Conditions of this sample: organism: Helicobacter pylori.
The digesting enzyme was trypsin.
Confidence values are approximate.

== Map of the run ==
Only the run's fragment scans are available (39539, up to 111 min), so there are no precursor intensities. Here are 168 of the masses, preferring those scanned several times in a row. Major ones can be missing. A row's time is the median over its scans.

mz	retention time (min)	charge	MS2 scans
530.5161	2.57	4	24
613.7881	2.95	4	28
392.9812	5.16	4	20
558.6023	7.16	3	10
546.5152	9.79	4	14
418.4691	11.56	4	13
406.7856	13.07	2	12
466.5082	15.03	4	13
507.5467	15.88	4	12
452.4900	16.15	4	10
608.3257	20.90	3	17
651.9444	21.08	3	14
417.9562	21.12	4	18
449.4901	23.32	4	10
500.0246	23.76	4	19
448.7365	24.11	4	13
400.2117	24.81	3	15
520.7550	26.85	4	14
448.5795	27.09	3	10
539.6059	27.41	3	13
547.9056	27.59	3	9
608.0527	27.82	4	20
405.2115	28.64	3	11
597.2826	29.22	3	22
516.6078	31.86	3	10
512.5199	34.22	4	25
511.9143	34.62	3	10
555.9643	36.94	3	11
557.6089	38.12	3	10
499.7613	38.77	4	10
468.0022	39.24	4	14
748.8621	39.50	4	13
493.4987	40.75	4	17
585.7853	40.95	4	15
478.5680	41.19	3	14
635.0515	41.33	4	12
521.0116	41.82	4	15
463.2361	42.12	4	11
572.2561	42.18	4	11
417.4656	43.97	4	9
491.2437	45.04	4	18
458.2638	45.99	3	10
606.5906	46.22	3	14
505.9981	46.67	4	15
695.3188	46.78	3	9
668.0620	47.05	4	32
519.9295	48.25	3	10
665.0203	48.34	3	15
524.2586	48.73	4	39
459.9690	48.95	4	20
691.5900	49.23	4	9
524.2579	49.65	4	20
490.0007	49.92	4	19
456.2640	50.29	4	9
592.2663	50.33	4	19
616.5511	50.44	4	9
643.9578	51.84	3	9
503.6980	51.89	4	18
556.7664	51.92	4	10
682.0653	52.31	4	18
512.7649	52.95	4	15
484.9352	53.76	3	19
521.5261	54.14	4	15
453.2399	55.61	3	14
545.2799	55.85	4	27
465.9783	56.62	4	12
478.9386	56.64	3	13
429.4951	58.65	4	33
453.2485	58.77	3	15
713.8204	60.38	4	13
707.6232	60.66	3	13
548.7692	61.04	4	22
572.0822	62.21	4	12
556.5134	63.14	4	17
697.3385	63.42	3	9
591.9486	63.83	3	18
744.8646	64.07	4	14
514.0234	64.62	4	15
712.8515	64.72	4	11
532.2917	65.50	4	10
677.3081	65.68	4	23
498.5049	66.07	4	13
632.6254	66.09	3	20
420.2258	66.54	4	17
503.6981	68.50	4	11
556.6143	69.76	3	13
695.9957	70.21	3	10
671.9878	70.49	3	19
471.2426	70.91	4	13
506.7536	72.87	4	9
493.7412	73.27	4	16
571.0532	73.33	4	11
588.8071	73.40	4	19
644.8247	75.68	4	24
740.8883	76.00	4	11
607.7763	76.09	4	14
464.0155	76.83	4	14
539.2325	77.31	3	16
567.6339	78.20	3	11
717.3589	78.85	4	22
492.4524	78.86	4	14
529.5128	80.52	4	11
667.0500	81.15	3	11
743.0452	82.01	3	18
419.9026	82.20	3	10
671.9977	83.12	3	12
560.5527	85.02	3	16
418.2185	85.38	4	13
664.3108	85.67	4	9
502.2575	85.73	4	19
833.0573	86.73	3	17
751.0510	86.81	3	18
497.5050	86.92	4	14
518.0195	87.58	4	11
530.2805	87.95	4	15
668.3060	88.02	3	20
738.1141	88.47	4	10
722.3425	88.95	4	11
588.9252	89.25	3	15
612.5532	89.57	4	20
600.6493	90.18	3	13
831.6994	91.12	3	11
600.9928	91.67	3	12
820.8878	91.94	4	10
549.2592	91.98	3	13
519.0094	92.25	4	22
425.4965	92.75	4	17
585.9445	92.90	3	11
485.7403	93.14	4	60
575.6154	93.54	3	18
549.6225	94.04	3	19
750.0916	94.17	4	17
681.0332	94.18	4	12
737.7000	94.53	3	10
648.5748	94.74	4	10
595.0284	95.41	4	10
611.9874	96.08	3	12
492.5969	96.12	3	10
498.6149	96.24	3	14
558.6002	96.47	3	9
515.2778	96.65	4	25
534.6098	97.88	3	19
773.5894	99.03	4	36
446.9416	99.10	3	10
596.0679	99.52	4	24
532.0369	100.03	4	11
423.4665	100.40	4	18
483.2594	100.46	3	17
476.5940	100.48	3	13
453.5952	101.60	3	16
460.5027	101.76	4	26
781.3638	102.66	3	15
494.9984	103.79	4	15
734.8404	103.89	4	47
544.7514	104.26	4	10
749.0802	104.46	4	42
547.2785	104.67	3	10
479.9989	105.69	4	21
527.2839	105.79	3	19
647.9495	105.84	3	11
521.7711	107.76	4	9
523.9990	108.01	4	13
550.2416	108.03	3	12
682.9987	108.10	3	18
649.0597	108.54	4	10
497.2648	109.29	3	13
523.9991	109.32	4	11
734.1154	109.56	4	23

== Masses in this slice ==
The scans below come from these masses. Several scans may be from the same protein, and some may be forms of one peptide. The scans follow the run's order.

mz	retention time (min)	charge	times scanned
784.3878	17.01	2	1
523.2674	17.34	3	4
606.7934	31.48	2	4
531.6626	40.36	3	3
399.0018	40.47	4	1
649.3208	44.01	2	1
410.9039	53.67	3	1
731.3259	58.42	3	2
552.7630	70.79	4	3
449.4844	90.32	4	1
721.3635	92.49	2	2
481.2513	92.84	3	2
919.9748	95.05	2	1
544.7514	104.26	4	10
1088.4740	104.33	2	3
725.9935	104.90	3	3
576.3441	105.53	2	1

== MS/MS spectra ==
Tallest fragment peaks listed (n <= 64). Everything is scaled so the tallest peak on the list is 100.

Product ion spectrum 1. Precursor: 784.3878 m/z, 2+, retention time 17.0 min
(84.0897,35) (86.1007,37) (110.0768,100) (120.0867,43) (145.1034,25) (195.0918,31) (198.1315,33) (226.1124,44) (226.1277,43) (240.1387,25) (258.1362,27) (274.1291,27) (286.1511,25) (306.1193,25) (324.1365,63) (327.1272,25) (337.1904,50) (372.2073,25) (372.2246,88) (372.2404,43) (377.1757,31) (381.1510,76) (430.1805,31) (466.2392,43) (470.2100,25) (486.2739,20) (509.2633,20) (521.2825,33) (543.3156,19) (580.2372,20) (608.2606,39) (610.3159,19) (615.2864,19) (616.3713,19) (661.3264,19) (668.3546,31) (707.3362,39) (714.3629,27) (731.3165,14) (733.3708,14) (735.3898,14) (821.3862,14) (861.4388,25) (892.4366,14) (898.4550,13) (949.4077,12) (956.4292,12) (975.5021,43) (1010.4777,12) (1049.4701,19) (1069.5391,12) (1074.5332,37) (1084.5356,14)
Candidates, best first:
- GEHGLNVFINDPQK: near certain
Peak annotations: 372.2246: y(3), 381.1510: b(4), 324.1365: b(3), 707.3362: b(7), 608.2606: b(6), 1074.5332: y(9), 714.3629: y(6), 258.1362: y(2)-NH3, 306.1193: b(3)-H2O, 470.2100: y(4)-NH3, 327.1272: NDP internal, 861.4388: y(7)

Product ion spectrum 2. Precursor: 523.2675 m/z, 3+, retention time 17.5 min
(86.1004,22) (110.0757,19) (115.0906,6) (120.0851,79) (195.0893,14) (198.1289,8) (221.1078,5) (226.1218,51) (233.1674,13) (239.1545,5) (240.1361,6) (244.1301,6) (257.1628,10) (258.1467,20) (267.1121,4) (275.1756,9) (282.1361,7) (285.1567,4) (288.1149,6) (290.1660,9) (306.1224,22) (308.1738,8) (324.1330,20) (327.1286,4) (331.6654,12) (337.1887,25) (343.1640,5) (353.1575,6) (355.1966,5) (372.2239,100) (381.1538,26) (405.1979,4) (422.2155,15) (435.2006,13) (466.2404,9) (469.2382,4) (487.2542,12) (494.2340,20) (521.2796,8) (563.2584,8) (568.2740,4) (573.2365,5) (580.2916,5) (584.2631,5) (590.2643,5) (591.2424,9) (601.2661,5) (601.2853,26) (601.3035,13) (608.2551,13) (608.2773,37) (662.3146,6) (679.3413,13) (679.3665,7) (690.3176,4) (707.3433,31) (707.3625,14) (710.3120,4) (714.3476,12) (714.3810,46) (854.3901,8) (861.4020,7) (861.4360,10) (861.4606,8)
The same neutral mass as scan 1, in a different charge state. Shared peaks include scan 1's b(3), b(4), b(7), y(3) and y(7).
Candidates, best first:
- GEHGLNVFINDPQK: near certain
Peak annotations: 372.2239: y(3), 226.1218: PQ internal, 714.3810: y(6), 608.2773: b(6), 707.3433: b(7), 601.2853: y(5), 381.1538: b(4), 306.1224: b(3)-H2O, 494.2340: b(5), 324.1330: b(3), 258.1467: y(2)-NH3, 422.2155: y(7)-H2O 2+, 195.0893: HG internal, 487.2542: y(4), 861.4360: y(7), 257.1628: y(2)-H2O, 275.1756: y(2), 591.2424: b(6)-NH3, 466.2404: a(5), 854.3901: b(8), 308.1738: HGL internal, 353.1575: a(4), 244.1301: y(4) 2+, 355.1966: y(3)-NH3, 590.2643: b(6)-H2O, 584.2631: y(5)-NH3, 343.1640: IND internal, 580.2916: a(6), 267.1121: EH internal, 327.1286: NDP internal, 285.1567: GLN internal, 469.2382: y(4)-H2O, 690.3176: b(7)-NH3

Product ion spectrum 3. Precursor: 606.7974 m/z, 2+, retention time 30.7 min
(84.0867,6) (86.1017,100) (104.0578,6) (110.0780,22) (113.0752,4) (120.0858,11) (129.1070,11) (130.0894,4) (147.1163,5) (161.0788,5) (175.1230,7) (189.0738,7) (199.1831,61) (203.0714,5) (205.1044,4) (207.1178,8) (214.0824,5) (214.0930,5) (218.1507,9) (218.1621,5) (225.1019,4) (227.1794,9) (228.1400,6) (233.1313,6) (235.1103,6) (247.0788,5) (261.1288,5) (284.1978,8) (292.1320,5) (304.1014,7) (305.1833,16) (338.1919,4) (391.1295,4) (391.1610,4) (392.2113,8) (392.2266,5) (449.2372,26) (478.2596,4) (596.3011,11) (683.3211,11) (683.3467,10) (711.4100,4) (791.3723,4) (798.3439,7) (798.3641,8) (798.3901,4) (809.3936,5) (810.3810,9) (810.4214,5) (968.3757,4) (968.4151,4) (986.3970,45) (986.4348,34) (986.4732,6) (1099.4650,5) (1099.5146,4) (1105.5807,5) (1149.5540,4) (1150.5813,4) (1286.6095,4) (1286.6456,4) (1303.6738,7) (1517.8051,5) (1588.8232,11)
Candidates, best first:
- IIGMDSFGSSAK: near certain
Peak annotations: 199.1831: a(2), 986.4348: y(10), 449.2372: y(5), 305.1833: y(3), 596.3011: y(6), 683.3467: y(7), 227.1794: b(2), 218.1507: y(2), 798.3641: y(8), 392.2113: y(4), 284.1978: b(3), 304.1014: GMD internal, 292.1320: SFG internal, 147.1163: y(1), 391.1295: GMDS internal, 1099.5146: y(11), 968.4151: y(10)-H2O, 130.0894: y(1)-NH3

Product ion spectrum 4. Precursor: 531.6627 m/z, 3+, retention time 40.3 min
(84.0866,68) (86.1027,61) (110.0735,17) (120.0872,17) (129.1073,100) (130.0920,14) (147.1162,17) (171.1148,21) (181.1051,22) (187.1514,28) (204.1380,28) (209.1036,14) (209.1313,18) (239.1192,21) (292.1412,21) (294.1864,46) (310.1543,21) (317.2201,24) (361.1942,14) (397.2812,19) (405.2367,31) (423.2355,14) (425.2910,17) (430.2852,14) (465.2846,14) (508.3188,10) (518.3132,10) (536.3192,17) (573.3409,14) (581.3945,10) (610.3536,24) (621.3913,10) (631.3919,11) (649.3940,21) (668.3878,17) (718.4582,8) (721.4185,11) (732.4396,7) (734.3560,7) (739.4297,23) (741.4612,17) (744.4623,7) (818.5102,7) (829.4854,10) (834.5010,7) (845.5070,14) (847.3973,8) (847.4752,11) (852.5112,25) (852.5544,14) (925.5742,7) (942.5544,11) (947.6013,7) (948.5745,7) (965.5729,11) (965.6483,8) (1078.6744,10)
Candidates, best first:
- STKPTLLIAHTIIGK: near certain
Peak annotations: 204.1380: y(2), 852.5112: y(8), 317.2201: y(3), 610.3536: b(6)-H2O, 739.4297: y(7), 292.1412: AHT-H2O internal, 310.1543: AHT internal, 668.3878: y(6), 110.0735: Imm-H, 147.1162: y(1), 741.4612: b(7), 423.2355: IAHT internal, 430.2852: y(4), 465.2846: HTII internal, 573.3409: b(11)-H2O 2+, 721.4185: y(7)-H2O, 581.3945: y(11)-H2O 2+, 1078.6744: y(10), 965.6483: y(9), 947.6013: y(9)-H2O, 744.4623: y(14)-H2O 2+, 834.5010: y(8)-H2O, 925.5742: b(9), 948.5745: y(9)-NH3

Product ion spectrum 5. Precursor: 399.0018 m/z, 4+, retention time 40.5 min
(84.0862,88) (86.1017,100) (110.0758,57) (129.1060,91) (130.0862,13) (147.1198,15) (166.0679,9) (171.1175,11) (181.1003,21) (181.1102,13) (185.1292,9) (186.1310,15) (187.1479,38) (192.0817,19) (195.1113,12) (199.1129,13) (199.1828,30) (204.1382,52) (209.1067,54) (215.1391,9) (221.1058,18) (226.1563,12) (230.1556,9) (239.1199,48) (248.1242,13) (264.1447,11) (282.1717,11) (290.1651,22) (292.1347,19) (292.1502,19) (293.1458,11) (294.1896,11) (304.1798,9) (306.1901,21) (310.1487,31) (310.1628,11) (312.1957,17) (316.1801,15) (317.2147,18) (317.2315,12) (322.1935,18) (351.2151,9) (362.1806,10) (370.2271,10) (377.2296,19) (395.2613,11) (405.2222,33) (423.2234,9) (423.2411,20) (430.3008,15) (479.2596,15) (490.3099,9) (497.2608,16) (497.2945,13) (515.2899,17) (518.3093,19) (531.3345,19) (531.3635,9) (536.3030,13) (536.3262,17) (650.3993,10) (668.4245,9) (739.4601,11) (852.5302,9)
Same neutral mass as scan 4, at another charge and at about the same time. The peaks in common include scan 4's y(1), y(2), y(3) and y(8).
Candidates, best first:
- STKPTLLIAHTIIGK: near certain
Peak annotations: 129.1060: y(1)-H2O, 110.0758: Imm-H, 204.1382: y(2), 306.1901: b(6)-NH3 2+, 531.3345: y(10)-NH3 2+, 317.2147: y(3), 515.2899: b(5), 497.2608: b(5)-H2O, 430.3008: y(4), 147.1198: y(1), 130.0862: y(1)-NH3, 199.1129: b(4)-NH3 2+, 739.4601: y(7), 650.3993: y(6)-H2O, 370.2271: y(7) 2+, 531.3635: y(5), 668.4245: y(6), 852.5302: y(8)

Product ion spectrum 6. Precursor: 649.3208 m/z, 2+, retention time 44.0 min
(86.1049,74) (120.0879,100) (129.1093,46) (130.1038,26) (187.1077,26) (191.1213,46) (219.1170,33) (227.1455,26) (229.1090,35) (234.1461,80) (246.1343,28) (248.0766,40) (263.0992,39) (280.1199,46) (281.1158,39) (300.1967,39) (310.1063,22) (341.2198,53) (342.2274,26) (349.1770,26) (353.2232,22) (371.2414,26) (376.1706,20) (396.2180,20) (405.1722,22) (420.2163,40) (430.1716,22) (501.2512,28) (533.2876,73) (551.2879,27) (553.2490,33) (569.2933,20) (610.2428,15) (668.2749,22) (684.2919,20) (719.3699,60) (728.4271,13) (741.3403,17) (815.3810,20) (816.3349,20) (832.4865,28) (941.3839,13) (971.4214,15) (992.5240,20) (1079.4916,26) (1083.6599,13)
Candidates, best first:
- FASC(+57.02)ISVLADSK: near certain
Peak annotations: 234.1461: y(2), 533.2876: y(5), 191.1213: a(2), 420.2163: y(4), 300.1967: ISV internal, 219.1170: b(2), 832.4865: y(8), 349.1770: y(3), 992.5240: y(9)

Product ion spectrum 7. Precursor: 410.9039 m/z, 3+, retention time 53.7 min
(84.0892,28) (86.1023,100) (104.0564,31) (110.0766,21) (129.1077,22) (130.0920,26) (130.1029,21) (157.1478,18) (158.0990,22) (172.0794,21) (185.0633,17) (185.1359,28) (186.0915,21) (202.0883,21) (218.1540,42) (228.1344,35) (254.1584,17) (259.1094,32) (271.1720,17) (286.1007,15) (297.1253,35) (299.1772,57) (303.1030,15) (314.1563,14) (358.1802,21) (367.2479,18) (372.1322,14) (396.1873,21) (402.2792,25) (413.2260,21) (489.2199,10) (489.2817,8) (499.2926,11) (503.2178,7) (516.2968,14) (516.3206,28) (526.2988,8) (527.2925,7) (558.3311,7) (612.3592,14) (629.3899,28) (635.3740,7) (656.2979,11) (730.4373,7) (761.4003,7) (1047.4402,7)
Candidates, best first:
- VSNGMILNAIAK: near certain
Peak annotations: 218.1540: y(2), 104.0564: Imm-M, 516.3206: y(5), 130.0920: y(1)-NH3, 402.2792: y(4), 129.1077: y(1)-H2O, 358.1802: b(4), 499.2926: y(5)-NH3, 489.2199: b(5)

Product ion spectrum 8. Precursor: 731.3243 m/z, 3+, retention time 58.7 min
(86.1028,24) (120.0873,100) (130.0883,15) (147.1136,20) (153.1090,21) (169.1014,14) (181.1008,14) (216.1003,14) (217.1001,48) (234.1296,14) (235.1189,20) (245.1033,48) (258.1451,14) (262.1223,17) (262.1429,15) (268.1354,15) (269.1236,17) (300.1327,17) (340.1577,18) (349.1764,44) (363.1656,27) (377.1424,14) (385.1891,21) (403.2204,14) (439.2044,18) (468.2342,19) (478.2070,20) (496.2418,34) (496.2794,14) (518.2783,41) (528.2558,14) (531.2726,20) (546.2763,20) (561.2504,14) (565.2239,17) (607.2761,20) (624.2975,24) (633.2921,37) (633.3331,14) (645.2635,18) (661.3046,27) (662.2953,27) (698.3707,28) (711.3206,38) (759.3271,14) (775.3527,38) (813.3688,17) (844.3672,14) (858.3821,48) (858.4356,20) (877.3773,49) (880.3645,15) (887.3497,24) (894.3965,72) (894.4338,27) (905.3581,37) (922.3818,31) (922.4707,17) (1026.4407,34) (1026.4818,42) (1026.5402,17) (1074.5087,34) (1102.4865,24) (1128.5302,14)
Candidates, best first:
- FNDERPYPM(+15.99)PAFSQFSDK: near certain
Peak annotations: 894.3965: a(7), 858.3821: y(7), 349.1764: y(3), 1026.4818: y(9), 711.3206: y(6), 905.3581: b(7)-NH3, 496.2418: y(4), 922.3818: b(7), 363.1656: FSQ internal, 662.2953: b(5), 624.2975: y(5), 1102.4865: b(9)-CH4SO, 147.1136: y(1), 607.2761: y(5)-NH3, 645.2635: b(5)-NH3, 262.1223: b(2), 130.0883: y(1)-NH3, 262.1429: y(2), 234.1296: a(2), 759.3271: b(6), 377.1424: b(3)

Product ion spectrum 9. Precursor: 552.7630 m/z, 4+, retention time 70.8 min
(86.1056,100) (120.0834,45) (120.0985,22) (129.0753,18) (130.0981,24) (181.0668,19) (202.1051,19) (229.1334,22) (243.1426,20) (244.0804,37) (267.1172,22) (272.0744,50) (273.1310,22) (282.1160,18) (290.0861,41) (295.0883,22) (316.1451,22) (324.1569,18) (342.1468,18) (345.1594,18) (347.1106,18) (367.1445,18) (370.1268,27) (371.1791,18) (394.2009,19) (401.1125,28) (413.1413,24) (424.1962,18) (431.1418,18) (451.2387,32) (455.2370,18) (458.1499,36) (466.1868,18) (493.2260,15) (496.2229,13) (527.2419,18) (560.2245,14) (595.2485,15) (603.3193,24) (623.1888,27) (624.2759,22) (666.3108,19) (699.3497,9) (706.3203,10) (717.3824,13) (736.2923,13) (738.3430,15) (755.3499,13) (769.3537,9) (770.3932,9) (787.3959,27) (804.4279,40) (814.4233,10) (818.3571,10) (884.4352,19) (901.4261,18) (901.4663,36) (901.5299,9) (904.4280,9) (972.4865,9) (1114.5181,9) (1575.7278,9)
Candidates, best first:
- EC(+57.02)EGFLGGSADLAPSNNTQLK: very likely
Peak annotations: 272.0744: b(2)-H2O, 120.0834: Imm-F, 290.0861: b(2), 804.4279: y(7), 458.1499: b(4)-H2O, 901.4663: y(8), 451.2387: y(8) 2+, 401.1125: b(3)-H2O, 623.1888: b(5), 787.3959: y(7)-NH3, 603.3193: y(5), 394.2009: y(7)-NH3 2+, 884.4352: y(8)-NH3, 717.3824: y(6), 736.2923: b(6), 699.3497: y(14)-H2O 2+, 972.4865: y(9)

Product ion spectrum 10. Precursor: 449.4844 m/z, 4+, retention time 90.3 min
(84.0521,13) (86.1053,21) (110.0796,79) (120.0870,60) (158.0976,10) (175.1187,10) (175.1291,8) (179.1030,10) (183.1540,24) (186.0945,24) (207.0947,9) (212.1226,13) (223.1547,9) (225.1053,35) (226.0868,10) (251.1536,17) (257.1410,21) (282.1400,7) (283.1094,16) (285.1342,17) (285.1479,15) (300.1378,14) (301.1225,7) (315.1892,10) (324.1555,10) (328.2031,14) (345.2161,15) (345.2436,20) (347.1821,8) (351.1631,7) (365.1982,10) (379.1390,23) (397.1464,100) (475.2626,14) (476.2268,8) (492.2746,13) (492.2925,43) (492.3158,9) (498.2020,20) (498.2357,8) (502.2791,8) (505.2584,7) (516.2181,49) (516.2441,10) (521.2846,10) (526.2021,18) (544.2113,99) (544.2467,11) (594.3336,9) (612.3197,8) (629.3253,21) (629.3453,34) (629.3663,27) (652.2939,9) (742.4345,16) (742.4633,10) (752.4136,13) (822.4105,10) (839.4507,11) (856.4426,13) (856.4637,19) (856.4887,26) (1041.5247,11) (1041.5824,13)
Candidates, best first:
- HSGDFPLGQNLHFGIR: near certain
Peak annotations: 397.1464: b(4), 544.2113: b(5), 516.2181: a(5), 492.2925: y(4), 225.1053: b(2), 629.3453: y(5), 856.4887: y(7), 379.1390: b(4)-H2O, 257.1410: HF-CO internal, 526.2021: b(5)-H2O, 285.1342: HF internal, 251.1536: LH internal, 742.4345: y(6), 345.2161: y(3), 328.2031: y(3)-NH3, 475.2626: y(4)-NH3, 1041.5824: y(9), 839.4507: y(7)-NH3, 175.1187: y(1), 315.1892: y(5) 2+, 365.1982: NLH internal, 158.0976: y(1)-NH3, 521.2846: y(9) 2+, 652.2939: b(12) 2+, 207.0947: b(2)-H2O, 223.1547: LH-CO internal, 612.3197: y(5)-NH3, 505.2584: y(13) 3+

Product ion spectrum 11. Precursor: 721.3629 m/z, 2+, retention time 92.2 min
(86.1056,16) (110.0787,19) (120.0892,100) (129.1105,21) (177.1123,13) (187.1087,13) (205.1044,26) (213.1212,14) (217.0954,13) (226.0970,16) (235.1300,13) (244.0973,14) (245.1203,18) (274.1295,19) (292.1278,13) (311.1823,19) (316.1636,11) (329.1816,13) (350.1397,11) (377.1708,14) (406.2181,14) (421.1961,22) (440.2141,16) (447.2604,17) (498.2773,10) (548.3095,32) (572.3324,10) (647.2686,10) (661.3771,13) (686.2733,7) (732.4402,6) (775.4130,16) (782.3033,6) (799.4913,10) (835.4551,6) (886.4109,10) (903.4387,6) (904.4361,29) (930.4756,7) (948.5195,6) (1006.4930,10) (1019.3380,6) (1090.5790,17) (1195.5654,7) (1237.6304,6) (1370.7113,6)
Candidates, best first:
- FGFSVENITTQAK: near certain
Peak annotations: 548.3095: y(5), 205.1044: b(2), 421.1961: b(4)-H2O, 1090.5790: y(10), 447.2604: y(4), 775.4130: y(7), 661.3771: y(6), 292.1278: GFS internal, 329.1816: y(3)-NH3, 1237.6304: y(11)

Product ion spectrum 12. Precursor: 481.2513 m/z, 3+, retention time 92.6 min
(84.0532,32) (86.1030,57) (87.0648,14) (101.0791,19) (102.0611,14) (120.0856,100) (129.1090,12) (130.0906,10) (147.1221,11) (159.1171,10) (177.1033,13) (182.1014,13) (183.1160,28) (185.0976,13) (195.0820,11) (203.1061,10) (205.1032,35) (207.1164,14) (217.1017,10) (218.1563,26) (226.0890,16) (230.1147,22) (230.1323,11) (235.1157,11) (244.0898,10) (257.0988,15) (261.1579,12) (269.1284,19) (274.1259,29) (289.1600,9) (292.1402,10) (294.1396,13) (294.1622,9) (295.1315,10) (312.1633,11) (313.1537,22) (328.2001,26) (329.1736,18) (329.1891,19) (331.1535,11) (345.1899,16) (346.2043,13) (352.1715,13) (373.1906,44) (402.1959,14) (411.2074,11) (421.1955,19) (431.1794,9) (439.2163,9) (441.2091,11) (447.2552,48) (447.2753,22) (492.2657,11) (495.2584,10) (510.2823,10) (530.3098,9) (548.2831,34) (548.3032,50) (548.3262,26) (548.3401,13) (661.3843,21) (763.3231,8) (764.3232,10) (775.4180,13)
The same neutral mass as scan 11, at another charge and at about the same time. Recurring here: scan 11's b(2), y(4), y(5), y(6) and y(7).
Candidates, best first:
- FGFSVENITTQAK: near certain
Peak annotations: 548.3032: y(5), 447.2552: y(4), 205.1032: b(2), 218.1563: y(2), 328.2001: y(3)-H2O, 661.3843: y(6), 329.1891: y(3)-NH3, 421.1955: b(4)-H2O, 402.1959: TTQA internal, 177.1033: a(2), 346.2043: y(3), 352.1715: b(3), 775.4180: y(7), 764.3232: b(7)-NH3, 130.0906: y(1)-NH3, 530.3098: y(5)-H2O, 763.3231: b(7)-H2O

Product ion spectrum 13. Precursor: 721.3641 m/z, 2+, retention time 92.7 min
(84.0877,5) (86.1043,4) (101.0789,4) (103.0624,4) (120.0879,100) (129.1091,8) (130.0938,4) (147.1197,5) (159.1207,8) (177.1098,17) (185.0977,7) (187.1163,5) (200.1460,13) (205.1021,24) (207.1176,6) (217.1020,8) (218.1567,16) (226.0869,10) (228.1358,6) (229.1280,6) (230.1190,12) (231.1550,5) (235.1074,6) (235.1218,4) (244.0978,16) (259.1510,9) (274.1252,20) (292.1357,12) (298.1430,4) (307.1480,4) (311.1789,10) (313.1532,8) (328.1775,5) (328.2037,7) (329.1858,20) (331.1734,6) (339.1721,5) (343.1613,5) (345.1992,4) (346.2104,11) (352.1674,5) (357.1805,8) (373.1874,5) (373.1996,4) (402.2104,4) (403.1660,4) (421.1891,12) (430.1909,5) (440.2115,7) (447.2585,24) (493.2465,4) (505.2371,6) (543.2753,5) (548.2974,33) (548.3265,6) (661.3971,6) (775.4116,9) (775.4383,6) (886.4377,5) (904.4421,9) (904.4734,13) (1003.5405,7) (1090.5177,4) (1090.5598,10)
Same precursor as scan 11. The peaks in common include that scan's b(2), y(4), y(5) and y(10).
Candidates, best first:
- FGFSVENITTQAK: near certain
Peak annotations: 548.2974: y(5), 205.1021: b(2), 447.2585: y(4), 274.1252: GFS-H2O internal, 329.1858: y(3)-NH3, 177.1098: a(2), 218.1567: y(2), 904.4734: y(8), 421.1891: b(4)-H2O, 292.1357: GFS internal, 346.2104: y(3), 1090.5598: y(10), 357.1805: ENI internal, 1003.5405: y(9), 328.2037: y(3)-H2O, 661.3971: y(6), 775.4383: y(7), 343.1613: VEN internal, 430.1909: SVEN internal, 339.1721: ENI-H2O internal, 886.4377: y(8)-H2O, 352.1674: b(3)

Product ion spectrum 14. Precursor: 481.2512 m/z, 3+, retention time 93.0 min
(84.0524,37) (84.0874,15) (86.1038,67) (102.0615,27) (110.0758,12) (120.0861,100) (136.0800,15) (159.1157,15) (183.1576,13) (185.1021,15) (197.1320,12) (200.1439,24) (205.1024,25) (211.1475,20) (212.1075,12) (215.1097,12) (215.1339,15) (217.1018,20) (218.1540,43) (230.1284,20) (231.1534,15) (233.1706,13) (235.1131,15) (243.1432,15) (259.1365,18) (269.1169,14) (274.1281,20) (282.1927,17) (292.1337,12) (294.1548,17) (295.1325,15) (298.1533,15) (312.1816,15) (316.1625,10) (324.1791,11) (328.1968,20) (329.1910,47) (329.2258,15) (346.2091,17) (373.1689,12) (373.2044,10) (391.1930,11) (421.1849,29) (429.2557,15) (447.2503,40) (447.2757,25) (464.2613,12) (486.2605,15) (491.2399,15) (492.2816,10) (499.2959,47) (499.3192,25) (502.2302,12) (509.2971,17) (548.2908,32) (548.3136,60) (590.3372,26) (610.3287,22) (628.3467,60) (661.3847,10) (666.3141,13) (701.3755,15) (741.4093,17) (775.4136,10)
Same precursor as scan 12 and at about the same time. Recurring here: scan 12's b(2), y(2), y(3), y(4), y(5), y(6) and y(7).
Candidates, best first:
- FGFSVENITTQAK: near certain
Peak annotations: 548.3136: y(5), 329.1910: y(3)-NH3, 218.1540: y(2), 447.2503: y(4), 421.1849: b(4)-H2O, 205.1024: b(2), 200.1439: y(2)-H2O, 610.3287: y(11)-H2O 2+, 328.1968: y(3)-H2O, 346.2091: y(3), 215.1339: y(4)-H2O 2+, 429.2557: y(4)-H2O, 292.1337: GFS internal, 324.1791: a(3), 391.1930: GFSV internal, 661.3847: y(6), 775.4136: y(7)

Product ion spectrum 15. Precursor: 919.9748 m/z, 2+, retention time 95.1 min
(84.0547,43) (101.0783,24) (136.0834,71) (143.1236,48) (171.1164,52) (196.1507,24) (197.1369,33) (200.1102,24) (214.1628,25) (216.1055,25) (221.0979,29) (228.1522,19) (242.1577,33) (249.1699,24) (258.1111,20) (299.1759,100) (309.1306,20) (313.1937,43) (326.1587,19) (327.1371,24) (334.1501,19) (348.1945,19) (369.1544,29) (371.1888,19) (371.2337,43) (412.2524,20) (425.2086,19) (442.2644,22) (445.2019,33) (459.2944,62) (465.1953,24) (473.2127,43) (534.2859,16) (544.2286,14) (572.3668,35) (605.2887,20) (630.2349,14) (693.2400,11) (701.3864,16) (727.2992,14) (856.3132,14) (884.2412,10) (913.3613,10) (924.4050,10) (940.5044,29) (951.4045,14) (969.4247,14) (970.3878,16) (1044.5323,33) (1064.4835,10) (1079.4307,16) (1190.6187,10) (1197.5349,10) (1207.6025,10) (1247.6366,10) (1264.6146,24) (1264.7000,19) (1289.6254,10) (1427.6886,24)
Candidates, best first:
- AVQLYGYSQQEIAQLK: near certain
Peak annotations: 299.1759: b(3), 459.2944: y(4), 171.1164: b(2), 143.1236: a(2), 371.2337: y(3)-NH3, 572.3668: y(5), 1044.5323: y(9), 940.5044: y(8)-NH3, 1264.6146: y(11), 1427.6886: y(12), 442.2644: y(4)-NH3, 412.2524: b(4), 371.1888: QEI internal, 701.3864: y(6), 1190.6187: y(10)-NH3, 1207.6025: y(10), 1247.6366: y(11)-NH3

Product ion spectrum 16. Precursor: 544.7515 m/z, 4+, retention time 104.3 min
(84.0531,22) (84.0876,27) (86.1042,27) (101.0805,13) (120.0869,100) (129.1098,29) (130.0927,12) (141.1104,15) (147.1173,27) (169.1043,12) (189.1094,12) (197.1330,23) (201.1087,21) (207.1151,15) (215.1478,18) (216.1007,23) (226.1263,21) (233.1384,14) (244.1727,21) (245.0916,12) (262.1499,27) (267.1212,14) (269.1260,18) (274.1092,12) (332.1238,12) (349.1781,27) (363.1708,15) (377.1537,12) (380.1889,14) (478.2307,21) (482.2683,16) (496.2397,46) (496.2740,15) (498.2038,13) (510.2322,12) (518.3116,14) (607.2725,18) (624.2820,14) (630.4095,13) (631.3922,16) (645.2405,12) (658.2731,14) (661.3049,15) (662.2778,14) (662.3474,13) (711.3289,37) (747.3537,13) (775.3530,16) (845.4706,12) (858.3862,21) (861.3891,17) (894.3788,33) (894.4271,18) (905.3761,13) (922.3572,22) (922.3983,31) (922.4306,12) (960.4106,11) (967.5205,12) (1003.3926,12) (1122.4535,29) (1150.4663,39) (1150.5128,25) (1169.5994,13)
Relative to scan 8, this peptide measures about 15.97 Da lighter. The peaks in common include scan 8's b(7), y(1), y(2), y(3), y(4), y(6) and y(7).
Candidates, best first:
- FNDERPYPMPAFSQFSDK: near certain
Peak annotations: 496.2397: y(4), 711.3289: y(6), 922.3983: b(7), 349.1781: y(3), 147.1173: y(1), 262.1499: y(2), 1150.5128: b(9), 478.2307: y(4)-H2O, 858.3862: y(7), 607.2725: y(5)-NH3, 363.1708: FSQ internal, 624.2820: y(5), 380.1889: b(6) 2+, 662.2778: b(5), 905.3761: b(7)-NH3, 245.0916: b(2)-NH3, 377.1537: b(3), 510.2322: b(8) 2+, 645.2405: b(5)-NH3

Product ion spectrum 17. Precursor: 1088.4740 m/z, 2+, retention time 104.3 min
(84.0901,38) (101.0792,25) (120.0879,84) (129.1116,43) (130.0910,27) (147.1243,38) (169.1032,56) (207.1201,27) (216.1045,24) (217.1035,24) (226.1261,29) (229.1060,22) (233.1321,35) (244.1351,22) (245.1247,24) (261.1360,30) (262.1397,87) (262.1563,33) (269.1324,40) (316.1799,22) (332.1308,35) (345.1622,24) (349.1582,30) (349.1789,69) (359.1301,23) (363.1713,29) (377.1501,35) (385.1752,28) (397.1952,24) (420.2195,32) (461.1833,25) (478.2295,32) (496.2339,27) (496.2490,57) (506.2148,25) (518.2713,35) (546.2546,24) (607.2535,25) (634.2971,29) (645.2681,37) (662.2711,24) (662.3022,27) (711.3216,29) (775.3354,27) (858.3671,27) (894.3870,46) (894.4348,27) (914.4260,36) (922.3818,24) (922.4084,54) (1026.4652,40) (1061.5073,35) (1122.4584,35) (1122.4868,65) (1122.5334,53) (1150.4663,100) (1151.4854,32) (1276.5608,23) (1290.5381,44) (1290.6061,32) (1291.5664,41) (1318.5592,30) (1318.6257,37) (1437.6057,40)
Same neutral mass as scan 16, at another charge and at about the same time. Recurring here: scan 16's b(3), b(7), y(3), y(4), y(6) and y(7).
Candidates, best first:
- FNDERPYPMPAFSQFSDK: near certain
Peak annotations: 1150.4663: b(9), 262.1397: y(2), 349.1789: y(3), 1122.4868: a(9), 922.4084: b(7), 129.1116: Imm-R, 1026.4652: y(9), 645.2681: b(5)-NH3, 914.4260: b(15) 2+, 377.1501: b(3), 332.1308: y(3)-NH3, 1151.4854: b(9) isotope, 478.2295: y(4)-H2O, 1318.5592: b(11), 349.1582: a(3), 634.2971: a(5), 711.3216: y(6), 496.2339: y(4), 130.0910: y(1)-NH3, 662.3022: b(5), 858.3671: y(7), 607.2535: y(5)-NH3, 359.1301: b(3)-H2O, 244.1351: y(2)-H2O

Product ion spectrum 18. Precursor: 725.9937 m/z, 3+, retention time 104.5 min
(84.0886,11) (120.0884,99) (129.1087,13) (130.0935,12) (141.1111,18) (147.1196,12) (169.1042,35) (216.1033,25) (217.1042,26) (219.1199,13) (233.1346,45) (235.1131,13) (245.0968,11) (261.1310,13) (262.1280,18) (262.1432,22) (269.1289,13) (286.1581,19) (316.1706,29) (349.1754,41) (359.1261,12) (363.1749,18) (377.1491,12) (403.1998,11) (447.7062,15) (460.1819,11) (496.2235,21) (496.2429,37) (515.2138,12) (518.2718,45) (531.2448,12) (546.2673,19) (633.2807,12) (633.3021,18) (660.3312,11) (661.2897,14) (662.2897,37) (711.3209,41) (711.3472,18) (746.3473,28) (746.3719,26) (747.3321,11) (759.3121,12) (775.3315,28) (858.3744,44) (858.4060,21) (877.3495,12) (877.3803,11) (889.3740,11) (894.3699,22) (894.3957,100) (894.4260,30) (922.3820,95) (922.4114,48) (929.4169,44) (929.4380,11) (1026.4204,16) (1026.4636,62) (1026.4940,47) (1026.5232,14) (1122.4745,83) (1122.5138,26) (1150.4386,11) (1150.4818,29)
The same neutral mass as scan 16, in a different charge state and at about the same time. The peaks in common include that scan's b(3), b(5), b(7), y(2), y(3), y(4), y(6) and y(7).
Candidates, best first:
- FNDERPYPMPAFSQFSDK: near certain
Peak annotations: 922.4114: b(7), 1026.4940: y(9), 349.1754: y(3), 711.3209: y(6), 662.2897: b(5), 496.2429: y(4), 894.4260: a(7), 316.1706: PAF internal, 1150.4818: b(9), 1122.5138: a(9), 262.1432: y(2), 858.4060: y(7), 546.2673: ERPY internal, 262.1280: b(2), 377.1491: b(3), 359.1261: b(3)-H2O, 245.0968: b(2)-NH3, 929.4380: y(8), 403.1998: PAFS internal

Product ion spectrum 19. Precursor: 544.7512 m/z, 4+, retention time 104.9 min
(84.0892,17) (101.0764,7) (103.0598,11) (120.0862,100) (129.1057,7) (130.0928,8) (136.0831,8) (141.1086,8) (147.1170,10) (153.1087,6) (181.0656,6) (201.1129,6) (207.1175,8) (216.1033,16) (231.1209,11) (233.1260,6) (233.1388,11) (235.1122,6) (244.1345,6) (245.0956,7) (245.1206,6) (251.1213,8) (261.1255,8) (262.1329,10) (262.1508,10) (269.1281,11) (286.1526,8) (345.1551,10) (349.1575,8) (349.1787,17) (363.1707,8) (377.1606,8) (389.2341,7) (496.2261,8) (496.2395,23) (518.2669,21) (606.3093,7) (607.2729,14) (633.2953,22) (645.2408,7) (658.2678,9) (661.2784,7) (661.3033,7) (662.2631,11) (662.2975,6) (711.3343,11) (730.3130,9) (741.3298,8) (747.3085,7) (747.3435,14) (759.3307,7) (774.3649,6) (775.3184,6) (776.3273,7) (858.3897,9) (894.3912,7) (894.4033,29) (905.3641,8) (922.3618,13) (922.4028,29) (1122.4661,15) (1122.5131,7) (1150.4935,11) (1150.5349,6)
Same precursor as scan 16. Shared peaks include scan 16's b(3), b(7), b(9), y(1), y(3), y(4), y(6) and y(7).
Candidates, best first:
- FNDERPYPMPAFSQFSDK: near certain
Peak annotations: 894.4033: a(7), 922.4028: b(7), 496.2395: y(4), 349.1787: y(3), 607.2729: y(5)-NH3, 711.3343: y(6), 1150.4935: b(9), 345.1551: FSQ-H2O internal, 147.1170: y(1), 262.1329: y(2), 858.3897: y(7), 349.1575: a(3), 377.1606: b(3), 741.3298: b(6)-H2O, 363.1707: FSQ internal, 905.3641: b(7)-NH3, 245.0956: b(2)-NH3, 606.3093: y(5)-H2O, 645.2408: b(5)-NH3, 1122.5131: a(9), 759.3307: b(6), 662.2975: b(5), 244.1345: y(2)-H2O, 245.1206: y(2)-NH3

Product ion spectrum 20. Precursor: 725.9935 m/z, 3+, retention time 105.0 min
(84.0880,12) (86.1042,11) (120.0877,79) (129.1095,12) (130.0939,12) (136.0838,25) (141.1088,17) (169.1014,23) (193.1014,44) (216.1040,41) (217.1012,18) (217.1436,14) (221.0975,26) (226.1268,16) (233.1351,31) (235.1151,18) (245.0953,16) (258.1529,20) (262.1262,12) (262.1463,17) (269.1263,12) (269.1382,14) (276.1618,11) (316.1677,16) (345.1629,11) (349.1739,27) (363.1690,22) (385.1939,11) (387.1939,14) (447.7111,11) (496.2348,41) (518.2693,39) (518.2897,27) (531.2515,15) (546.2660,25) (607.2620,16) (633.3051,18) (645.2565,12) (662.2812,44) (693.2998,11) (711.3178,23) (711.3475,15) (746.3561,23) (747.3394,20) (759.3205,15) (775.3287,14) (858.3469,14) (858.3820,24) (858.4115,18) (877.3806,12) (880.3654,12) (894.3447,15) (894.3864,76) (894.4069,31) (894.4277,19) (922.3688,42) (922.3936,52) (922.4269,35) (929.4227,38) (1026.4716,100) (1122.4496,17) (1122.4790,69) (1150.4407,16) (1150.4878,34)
The same precursor as scan 18. Recurring here: scan 18's b(9), y(2), y(3), y(4), y(6), y(7), y(8) and y(9).
Candidates, best first:
- FNDERPYPMPAFSQFSDK: near certain
Peak annotations: 1026.4716: y(9), 1122.4790: a(9), 922.3936: b(7), 662.2812: b(5), 496.2348: y(4), 929.4227: y(8), 1150.4878: b(9), 894.4069: a(7), 349.1739: y(3), 546.2660: ERPY internal, 711.3178: y(6), 858.4115: y(7), 262.1463: y(2), 316.1677: PAF internal, 607.2620: y(5)-NH3, 245.0953: b(2)-NH3, 759.3205: b(6), 531.2515: PAFSQ internal, 129.1095: Imm-R, 645.2565: b(5)-NH3, 262.1262: b(2), 693.2998: y(6)-H2O

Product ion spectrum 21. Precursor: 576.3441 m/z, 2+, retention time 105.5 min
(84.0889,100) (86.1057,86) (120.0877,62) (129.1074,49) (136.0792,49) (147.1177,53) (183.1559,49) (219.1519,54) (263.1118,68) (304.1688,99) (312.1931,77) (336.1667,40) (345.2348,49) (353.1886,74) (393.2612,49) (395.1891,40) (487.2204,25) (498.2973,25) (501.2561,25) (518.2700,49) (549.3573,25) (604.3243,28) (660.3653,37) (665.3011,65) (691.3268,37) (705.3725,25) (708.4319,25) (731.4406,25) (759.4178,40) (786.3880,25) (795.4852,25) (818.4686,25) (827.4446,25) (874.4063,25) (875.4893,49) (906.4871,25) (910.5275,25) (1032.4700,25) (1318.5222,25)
Candidates, best first:
- KLDFVGVFVK: near certain
Peak annotations: 147.1177: y(1), 393.2612: y(3), 129.1074: y(1)-H2O, 759.4178: b(7), 660.3653: b(6), 549.3573: y(5), 795.4852: y(7), 906.4871: b(8), 910.5275: y(8)

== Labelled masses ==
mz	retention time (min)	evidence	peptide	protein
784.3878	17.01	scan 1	GEHGLNVFINDPQK	Cytochrome C (A0A518YH51)
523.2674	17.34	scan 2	GEHGLNVFINDPQK	Cytochrome C (A0A518YH51)
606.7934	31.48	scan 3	IIGMDSFGSSAK	tkt
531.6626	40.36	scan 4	STKPTLLIAHTIIGK	tkt
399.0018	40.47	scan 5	STKPTLLIAHTIIGK	tkt
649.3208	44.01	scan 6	FASC(+57.02)ISVLADSK	trpC
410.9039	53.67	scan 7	VSNGMILNAIAK	tkt
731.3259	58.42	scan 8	FNDERPYPM(+15.99)PAFSQFSDK	Cytochrome C (A0A518YH51)
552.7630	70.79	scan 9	EC(+57.02)EGFLGGSADLAPSNNTQLK	tkt
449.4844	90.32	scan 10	HSGDFPLGQNLHFGIR	tkt
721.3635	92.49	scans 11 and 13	FGFSVENITTQAK	tkt
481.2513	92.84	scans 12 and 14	FGFSVENITTQAK	tkt
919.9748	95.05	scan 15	AVQLYGYSQQEIAQLK	a variant or close relative of trpC
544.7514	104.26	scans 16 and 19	FNDERPYPMPAFSQFSDK	Cytochrome C (A0A518YH51)
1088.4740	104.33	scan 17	FNDERPYPMPAFSQFSDK	Cytochrome C (A0A518YH51)
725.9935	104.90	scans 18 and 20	FNDERPYPMPAFSQFSDK	Cytochrome C (A0A518YH51)
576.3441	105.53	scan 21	KLDFVGVFVK	trpC

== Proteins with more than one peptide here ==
- Scans 1, 2, 8, 16, 17, 18, 19 and 20: 2 peptides of Cytochrome C (CV728_08190, A0A518YH51). These scans cover residues 124-141 and 207-220 of its 285 residues.
- Scans 3, 4, 5, 7, 9, 10, 11, 12, 13 and 14: 6 peptides of Transketolase (tkt, A0A7K1NYU6). These scans cover residues 236-250, 348-396, 605-616 and 624-636 of its 641 residues.
- Scans 6, 15 and 21: 3 peptides of Multifunctional fusion protein (trpC, A0A4Y4XKK7) or of its close relatives.